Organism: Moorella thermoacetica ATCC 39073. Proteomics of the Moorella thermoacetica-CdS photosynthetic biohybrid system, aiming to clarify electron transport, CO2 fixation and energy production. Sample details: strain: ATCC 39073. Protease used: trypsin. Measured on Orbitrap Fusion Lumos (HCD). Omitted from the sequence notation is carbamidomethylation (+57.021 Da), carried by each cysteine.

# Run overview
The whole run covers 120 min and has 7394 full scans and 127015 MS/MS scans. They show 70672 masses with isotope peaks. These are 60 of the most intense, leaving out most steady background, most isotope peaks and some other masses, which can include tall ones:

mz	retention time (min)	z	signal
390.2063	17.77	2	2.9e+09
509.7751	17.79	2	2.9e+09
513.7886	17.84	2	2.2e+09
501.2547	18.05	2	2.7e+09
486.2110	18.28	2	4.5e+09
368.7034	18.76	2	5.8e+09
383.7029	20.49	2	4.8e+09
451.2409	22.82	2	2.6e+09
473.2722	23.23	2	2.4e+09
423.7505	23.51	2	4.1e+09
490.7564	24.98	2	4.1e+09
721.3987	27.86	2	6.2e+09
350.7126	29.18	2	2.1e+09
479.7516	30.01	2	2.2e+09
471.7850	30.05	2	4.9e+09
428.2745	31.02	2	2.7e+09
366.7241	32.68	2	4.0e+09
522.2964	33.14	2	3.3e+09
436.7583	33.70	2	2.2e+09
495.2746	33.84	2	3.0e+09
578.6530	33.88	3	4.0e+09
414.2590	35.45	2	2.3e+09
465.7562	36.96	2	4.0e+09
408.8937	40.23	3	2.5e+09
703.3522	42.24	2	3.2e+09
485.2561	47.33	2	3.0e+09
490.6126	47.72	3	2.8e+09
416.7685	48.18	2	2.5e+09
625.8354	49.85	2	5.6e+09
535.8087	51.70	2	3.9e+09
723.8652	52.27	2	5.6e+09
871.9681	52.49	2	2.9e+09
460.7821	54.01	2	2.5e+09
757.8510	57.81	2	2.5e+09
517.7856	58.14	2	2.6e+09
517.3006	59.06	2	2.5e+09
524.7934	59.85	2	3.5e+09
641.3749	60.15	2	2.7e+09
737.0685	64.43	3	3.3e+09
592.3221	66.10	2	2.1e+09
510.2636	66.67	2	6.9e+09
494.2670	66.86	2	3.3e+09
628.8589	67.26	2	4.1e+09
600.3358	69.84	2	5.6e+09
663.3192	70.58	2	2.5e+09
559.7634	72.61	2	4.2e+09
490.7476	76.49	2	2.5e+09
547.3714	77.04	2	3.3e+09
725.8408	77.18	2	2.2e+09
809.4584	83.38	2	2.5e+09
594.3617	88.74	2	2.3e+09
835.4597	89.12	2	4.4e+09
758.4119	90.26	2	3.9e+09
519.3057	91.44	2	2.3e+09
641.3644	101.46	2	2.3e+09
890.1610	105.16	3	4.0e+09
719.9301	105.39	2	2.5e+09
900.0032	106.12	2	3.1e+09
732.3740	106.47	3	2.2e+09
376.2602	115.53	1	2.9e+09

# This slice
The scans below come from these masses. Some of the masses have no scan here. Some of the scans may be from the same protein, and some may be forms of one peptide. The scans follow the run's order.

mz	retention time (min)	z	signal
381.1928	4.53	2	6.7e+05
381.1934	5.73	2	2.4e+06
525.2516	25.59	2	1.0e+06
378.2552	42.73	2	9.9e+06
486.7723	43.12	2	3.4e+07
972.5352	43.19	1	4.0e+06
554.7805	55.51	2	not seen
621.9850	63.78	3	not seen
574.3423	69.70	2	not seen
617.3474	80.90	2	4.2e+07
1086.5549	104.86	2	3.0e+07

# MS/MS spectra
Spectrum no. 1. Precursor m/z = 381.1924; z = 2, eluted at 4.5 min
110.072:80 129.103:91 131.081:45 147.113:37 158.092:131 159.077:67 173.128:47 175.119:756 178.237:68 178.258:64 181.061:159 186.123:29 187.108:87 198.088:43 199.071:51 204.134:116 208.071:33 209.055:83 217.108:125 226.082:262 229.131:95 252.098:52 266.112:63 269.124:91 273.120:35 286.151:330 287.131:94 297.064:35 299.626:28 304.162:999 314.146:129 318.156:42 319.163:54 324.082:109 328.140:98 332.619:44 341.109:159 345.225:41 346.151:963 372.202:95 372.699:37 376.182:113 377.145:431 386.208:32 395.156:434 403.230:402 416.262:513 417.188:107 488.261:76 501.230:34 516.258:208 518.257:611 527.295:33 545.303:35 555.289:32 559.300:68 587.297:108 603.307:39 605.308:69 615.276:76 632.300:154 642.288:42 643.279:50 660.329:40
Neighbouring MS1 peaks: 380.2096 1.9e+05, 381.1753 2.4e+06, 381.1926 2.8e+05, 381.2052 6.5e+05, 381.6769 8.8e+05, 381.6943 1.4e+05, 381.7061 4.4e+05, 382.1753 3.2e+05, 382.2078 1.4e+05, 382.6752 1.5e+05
Peaks accounted for: 129.103 [y1-H2O], 131.081 [a2], 147.113 [y1], 159.077 [b2], 186.123 [y2-H2O], 187.108 [y2-NH3], 204.134 [y2], 273.120 [b3], 319.163 [y3], 376.182 [y4], 386.208 [b4], 603.307 [y6], 615.276 [b7], 660.329 [y7]
Peptide candidates:
1. TGNIGDGK, fairly high, 90%

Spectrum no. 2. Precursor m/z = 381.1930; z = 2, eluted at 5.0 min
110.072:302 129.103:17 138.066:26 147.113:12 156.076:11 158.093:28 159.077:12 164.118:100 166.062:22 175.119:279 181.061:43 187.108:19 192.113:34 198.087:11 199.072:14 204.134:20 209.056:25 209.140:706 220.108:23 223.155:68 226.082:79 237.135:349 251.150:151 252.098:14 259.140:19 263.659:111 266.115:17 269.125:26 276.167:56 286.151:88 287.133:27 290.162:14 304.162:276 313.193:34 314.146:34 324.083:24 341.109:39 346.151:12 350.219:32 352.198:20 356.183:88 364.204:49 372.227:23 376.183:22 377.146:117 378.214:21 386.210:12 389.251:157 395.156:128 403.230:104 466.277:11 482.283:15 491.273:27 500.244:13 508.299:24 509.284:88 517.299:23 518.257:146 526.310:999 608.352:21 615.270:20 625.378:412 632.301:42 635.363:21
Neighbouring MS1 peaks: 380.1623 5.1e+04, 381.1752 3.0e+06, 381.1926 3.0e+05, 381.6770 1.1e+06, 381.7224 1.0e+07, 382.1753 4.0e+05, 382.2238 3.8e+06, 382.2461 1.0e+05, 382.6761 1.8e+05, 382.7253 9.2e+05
Same precursor as scan 1 and at about the same time. Shared peaks include that scan's b2, b7, y1, y2 and y4.
Peaks accounted for: 129.103 [y1-H2O], 147.113 [y1], 159.077 [b2], 187.108 [y2-NH3], 204.134 [y2], 376.183 [y4], 615.270 [b7]
Peptide candidates:
1. TGNIGDGK, fairly high, 90%

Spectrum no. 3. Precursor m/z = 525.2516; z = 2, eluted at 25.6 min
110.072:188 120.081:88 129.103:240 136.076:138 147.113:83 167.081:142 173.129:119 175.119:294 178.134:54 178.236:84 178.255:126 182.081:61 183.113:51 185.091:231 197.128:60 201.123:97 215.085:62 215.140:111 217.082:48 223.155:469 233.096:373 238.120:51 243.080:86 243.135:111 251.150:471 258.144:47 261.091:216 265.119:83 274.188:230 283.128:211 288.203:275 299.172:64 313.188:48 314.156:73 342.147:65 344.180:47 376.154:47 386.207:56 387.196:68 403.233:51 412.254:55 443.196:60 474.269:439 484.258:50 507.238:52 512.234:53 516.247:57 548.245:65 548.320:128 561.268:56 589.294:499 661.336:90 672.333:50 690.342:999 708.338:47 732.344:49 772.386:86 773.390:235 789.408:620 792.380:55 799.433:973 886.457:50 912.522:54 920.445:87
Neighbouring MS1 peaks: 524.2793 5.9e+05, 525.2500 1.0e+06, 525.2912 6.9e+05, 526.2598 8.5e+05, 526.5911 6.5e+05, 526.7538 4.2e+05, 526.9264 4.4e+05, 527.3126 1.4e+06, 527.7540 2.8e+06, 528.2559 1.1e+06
Peaks accounted for: 173.129 [int. VT-CO], 175.119 [y1], 183.113 [int. VT-H2O], 201.123 [int. VT], 217.082 [int. TD], 233.096 [a2], 243.080 [b2-H2O], 261.091 [b2], 274.188 [y2], 342.147 [b3-H2O], 386.207 [y3-NH3], 403.233 [y3], 443.196 [b4-H2O], 474.269 [y4], 516.247 [precursor-H2O(2+)], 589.294 [y5], 672.333 [y6-H2O], 690.342 [y6], 772.386 [y7-NH3], 789.408 [y7], 920.445 [y8]
Peptide candidates:
1. EMVTDAEVR, high, 99%

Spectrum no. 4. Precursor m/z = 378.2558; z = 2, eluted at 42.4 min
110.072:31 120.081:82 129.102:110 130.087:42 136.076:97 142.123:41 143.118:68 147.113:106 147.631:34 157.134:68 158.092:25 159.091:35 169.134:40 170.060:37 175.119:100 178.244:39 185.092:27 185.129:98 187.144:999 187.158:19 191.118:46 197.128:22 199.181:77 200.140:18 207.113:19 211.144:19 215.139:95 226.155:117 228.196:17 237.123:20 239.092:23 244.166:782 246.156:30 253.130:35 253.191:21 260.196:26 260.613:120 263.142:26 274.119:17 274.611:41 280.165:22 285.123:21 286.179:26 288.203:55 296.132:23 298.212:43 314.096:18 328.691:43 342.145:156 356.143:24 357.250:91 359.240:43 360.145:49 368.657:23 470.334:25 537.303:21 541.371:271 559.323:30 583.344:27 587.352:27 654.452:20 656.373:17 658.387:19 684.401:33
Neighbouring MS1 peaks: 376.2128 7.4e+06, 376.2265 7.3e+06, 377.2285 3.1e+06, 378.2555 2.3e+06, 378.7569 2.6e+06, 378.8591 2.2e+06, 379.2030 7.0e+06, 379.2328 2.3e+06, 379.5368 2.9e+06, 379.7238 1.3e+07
Peaks accounted for: 129.102 [y1-H2O], 130.087 [y1-NH3], 147.113 [y1], 157.134 [int. IA-CO], 185.129 [int. IA], 187.144 [a2], 197.128 [b2-H2O], 211.144 [int. LP], 215.139 [b2], 226.155 [y2-H2O], 244.166 [y2], 286.179 [b3], 298.212 [int. IAL], 357.250 [y3], 470.334 [y4], 541.371 [y5], 654.452 [y6]
Peptide candidates:
1. TIALLPK, high, 99%

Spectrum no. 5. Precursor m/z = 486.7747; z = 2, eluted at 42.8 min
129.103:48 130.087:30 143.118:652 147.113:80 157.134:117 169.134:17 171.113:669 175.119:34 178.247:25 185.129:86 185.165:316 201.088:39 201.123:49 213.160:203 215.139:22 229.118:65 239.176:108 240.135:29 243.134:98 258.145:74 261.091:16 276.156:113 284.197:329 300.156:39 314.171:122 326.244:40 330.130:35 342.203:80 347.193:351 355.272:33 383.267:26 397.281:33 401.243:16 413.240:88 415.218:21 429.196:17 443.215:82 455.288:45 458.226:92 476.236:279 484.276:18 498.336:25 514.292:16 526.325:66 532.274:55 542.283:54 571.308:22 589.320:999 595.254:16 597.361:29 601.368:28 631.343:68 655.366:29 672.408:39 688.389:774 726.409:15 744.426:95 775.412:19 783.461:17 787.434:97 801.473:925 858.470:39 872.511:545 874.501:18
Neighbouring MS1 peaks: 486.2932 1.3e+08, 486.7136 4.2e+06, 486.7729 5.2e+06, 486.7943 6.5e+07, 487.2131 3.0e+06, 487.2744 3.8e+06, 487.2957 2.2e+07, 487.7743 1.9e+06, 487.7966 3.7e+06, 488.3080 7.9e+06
Peaks accounted for: 175.119 [y1], 201.123 [a2], 229.118 [b2], 342.203 [b3], 455.288 [b4], 631.343 [y5], 726.409 [y6-H2O], 744.426 [y6]
Peptide candidates:
1. DLLLDIDR, very low, 35%
2. VEIVLEDR, very low, 20%

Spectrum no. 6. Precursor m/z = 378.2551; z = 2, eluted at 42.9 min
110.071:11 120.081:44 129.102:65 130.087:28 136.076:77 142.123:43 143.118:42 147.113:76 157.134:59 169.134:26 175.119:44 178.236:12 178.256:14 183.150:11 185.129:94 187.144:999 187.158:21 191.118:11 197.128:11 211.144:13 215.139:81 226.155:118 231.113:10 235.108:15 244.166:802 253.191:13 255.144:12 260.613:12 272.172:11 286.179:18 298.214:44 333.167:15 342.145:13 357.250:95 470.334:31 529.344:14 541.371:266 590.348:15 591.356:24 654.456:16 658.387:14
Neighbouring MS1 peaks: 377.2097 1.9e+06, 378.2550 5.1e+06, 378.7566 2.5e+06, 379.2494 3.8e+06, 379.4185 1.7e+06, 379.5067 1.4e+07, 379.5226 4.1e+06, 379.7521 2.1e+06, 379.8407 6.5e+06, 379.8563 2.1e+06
Same precursor as scan 4 and at about the same time. Shared peaks include that scan's b2, b3, y1, y2, y3, y4, y5 and y6.
Peaks accounted for: 129.102 [y1-H2O], 130.087 [y1-NH3], 147.113 [y1], 157.134 [int. IA-CO], 183.150 [int. LP-CO], 185.129 [int. IA], 187.144 [a2], 197.128 [b2-H2O], 211.144 [int. LP], 215.139 [b2], 226.155 [y2-H2O], 244.166 [y2], 286.179 [b3], 298.214 [int. IAL], 357.250 [y3], 470.334 [y4], 541.371 [y5], 654.456 [y6]
Peptide candidates:
1. TIALLPK, high, 99%

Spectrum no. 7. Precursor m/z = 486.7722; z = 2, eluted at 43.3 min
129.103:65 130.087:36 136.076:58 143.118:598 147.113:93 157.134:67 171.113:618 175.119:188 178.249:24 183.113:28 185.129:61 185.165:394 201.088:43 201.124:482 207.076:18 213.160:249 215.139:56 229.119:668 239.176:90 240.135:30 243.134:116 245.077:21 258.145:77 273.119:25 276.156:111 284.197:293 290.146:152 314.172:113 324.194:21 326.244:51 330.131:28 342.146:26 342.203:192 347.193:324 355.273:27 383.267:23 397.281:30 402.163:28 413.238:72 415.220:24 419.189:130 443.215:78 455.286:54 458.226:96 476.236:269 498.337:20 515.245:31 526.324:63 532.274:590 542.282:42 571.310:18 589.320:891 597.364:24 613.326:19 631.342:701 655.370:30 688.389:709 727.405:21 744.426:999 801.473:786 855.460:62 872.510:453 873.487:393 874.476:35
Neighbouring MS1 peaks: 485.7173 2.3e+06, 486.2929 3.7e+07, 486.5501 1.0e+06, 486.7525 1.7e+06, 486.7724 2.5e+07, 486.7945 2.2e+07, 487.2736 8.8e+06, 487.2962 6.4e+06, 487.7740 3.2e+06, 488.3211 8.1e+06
Peaks accounted for: 175.119 [y1], 201.124 [a2], 229.119 [b2], 273.119 [y2-NH3], 290.146 [y2], 324.194 [b3-H2O], 326.244 [int. IVL], 342.203 [b3], 402.163 [y3-NH3], 419.189 [y3], 455.286 [int. EIVL], 515.245 [y4-NH3], 532.274 [y4], 613.326 [y5-H2O], 631.342 [y5], 727.405 [y6-NH3], 744.426 [y6], 855.460 [y7-H2O]
Peptide candidates:
1. VEIVLEDR, high, 99%

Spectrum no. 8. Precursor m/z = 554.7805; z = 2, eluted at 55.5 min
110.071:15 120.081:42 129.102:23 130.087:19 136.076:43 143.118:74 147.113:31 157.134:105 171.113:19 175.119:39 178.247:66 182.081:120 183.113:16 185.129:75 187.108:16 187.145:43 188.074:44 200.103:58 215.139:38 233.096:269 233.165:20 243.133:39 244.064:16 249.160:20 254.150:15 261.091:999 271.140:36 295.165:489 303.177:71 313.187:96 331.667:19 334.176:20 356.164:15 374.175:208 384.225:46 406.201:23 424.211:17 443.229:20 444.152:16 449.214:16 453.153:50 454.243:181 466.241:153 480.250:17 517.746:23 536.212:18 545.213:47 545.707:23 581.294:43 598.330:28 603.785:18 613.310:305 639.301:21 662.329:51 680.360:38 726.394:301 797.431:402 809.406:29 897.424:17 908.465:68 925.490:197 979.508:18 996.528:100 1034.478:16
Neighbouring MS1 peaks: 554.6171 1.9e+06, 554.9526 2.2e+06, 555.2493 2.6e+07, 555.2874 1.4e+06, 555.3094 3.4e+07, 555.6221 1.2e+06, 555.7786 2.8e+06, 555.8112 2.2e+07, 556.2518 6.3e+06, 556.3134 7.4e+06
Peaks accounted for: 120.081 [immonium F], 129.102 [y1-H2O], 130.087 [y1-NH3], 147.113 [y1], 480.250 [y4], 581.294 [y5], 680.360 [y6], 809.406 [y7], 979.508 [y9]
Peptide candidates:
1. EGLEVTFGEK, fairly high, 90%
Probably co-isolated: LAQALFYGAR (2+, m/z 555.31): 175.119 [y1], 185.129 [b2], 303.177 [y3], 313.187 [b3], 384.225 [b4], 466.241 [y4], 613.310 [y5], 726.394 [y6], 797.431 [y7], 925.490 [y8], 996.528 [y9]

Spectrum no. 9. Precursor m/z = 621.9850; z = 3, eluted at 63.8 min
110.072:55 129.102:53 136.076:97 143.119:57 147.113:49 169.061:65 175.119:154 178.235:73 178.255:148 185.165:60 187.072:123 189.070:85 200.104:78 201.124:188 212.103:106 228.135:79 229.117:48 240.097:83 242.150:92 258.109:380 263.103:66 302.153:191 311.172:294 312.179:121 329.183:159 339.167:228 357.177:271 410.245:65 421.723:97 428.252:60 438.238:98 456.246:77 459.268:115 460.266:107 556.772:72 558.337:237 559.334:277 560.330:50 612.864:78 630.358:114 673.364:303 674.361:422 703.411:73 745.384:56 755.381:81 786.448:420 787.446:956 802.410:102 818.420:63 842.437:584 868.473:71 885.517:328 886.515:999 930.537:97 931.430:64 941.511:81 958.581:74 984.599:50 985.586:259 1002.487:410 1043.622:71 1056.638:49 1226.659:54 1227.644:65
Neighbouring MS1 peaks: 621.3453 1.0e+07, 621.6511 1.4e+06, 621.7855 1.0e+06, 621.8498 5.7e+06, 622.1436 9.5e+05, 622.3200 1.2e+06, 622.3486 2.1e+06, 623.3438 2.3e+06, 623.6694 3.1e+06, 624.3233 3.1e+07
Peaks accounted for: no assignments
Peptide candidates: not identified

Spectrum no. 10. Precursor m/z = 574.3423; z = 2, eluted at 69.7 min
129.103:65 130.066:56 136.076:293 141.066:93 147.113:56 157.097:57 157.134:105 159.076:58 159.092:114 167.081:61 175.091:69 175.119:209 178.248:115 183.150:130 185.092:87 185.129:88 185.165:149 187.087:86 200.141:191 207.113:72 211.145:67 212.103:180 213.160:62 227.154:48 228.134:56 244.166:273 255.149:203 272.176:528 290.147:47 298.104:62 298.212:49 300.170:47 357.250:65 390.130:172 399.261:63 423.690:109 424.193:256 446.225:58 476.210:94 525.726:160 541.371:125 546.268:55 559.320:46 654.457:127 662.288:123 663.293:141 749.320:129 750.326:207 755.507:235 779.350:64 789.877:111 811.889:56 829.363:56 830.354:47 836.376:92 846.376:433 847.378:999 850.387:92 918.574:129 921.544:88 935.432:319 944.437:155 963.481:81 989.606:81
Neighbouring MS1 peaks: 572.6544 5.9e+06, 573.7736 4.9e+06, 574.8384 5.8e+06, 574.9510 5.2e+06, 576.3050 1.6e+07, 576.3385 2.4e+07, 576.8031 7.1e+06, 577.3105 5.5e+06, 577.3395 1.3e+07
Relative to scan 4, this peptide measures about 392.17 Da heavier. The peaks in common include that scan's y1, y2, y3, y5 and y6.
Peaks accounted for: 129.103 [y1-H2O], 136.076 [immonium Y], 141.066 [b2-H2O], 147.113 [y1], 159.076 [b2], 212.103 [b3-H2O], 244.166 [y2], 298.212 [int. IAL], 357.250 [y3], 399.261 [int. TIAL], 476.210 [b5-H2O], 541.371 [y5], 654.457 [y6], 755.507 [y7], 918.574 [y8], 989.606 [y9]
Peptide candidates:
1. GTAYTIALLPK, high, 99%

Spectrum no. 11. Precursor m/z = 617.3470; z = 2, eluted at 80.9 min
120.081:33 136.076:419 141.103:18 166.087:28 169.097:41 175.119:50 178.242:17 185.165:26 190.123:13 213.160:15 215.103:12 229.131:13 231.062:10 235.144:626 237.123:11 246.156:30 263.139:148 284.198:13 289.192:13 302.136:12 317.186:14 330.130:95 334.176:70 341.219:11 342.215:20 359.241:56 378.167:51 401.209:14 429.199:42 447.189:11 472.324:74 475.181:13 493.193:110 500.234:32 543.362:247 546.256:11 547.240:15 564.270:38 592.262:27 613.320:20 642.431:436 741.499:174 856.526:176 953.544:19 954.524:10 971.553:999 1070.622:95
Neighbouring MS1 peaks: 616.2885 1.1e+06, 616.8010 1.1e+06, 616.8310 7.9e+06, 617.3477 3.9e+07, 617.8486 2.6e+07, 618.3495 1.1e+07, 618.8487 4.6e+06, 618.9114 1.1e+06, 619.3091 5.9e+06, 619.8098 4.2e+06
Peaks accounted for: 136.076 [immonium Y], 175.119 [y1], 215.103 [int. VD], 229.131 [y2-NH3], 231.062 [int. DD], 235.144 [a2], 246.156 [y2], 263.139 [b2], 284.198 [int. VAI], 330.130 [int. VDD], 342.215 [y3-NH3], 359.241 [y3], 378.167 [b3], 429.199 [int. VDDV], 472.324 [y4], 475.181 [b4-H2O], 493.193 [b4], 543.362 [y5], 564.270 [a5], 592.262 [b5], 642.431 [y6], 741.499 [y7], 856.526 [y8], 953.544 [y9-H2O], 954.524 [y9-NH3], 971.553 [y9], 1070.622 [y10]
Peptide candidates:
1. YVDDVVAIIAR, high, 99%

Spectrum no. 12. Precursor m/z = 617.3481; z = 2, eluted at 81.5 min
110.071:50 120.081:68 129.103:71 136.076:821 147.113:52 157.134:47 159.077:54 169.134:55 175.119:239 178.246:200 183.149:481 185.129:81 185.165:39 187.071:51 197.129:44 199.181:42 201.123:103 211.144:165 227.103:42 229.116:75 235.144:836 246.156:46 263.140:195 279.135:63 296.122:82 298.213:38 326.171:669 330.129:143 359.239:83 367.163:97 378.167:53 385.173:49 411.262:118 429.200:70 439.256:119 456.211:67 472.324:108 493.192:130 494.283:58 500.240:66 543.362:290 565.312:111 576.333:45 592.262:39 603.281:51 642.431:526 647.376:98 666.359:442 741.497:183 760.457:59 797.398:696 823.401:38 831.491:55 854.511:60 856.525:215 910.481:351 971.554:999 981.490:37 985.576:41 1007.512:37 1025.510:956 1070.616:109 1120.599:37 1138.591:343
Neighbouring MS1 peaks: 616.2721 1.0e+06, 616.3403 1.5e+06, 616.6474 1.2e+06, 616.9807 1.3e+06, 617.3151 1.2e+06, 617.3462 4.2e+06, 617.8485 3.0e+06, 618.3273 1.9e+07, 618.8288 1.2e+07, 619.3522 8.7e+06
Same precursor as scan 11. Shared peaks include that scan's y3, y4, y5, y6, y7, y8, y9 and y10.
Peaks accounted for: 136.076 [immonium Y], 157.134 [int. AI-CO], 175.119 [y1], 185.129 [int. AI], 235.144 [a2], 246.156 [y2], 263.140 [b2], 298.213 [int. AII], 330.129 [int. VDD], 359.239 [y3], 378.167 [b3], 429.200 [int. VDDV], 472.324 [y4], 493.192 [b4], 543.362 [y5], 592.262 [b5], 642.431 [y6], 741.497 [y7], 856.525 [y8], 971.554 [y9], 1070.616 [y10]
Peptide candidates:
1. YVDDVVAIIAR, high, 99%

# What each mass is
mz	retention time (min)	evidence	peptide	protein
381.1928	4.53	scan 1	TGNIGDGK	Nitrogen regulatory protein P-II (Q2RM11)
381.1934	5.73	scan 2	TGNIGDGK	Nitrogen regulatory protein P-II (Q2RM11)
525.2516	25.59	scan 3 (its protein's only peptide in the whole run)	EMVTDAEVR	LSU ribosomal protein L14E (Q2RFS0) (rests on one peptide)
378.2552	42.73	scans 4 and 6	TIALLPK	Nitrogen regulatory protein P-II (Q2RM11)
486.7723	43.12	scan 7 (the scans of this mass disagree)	VEIVLEDR	Nitrogen regulatory protein P-II (Q2RM11)
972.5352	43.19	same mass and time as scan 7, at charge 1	VEIVLEDR	Nitrogen regulatory protein P-II (Q2RM11)
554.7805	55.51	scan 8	EGLEVTFGEK	L-serine deaminase (Q2RH44)
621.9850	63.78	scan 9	unknown	-
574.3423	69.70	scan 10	GTAYTIALLPK	Nitrogen regulatory protein P-II (Q2RM11)
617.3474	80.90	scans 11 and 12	YVDDVVAIIAR	Nitrogen regulatory protein P-II (Q2RM11)
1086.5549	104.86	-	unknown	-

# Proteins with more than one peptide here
- Scans 1, 2, 4, 6, 7, 10, 11 and 12: 5 peptides of Nitrogen regulatory protein P-II (Moth_0193, Q2RM11). These scans cover residues 48-58, 61-79 and 83-90 of its 112 residues.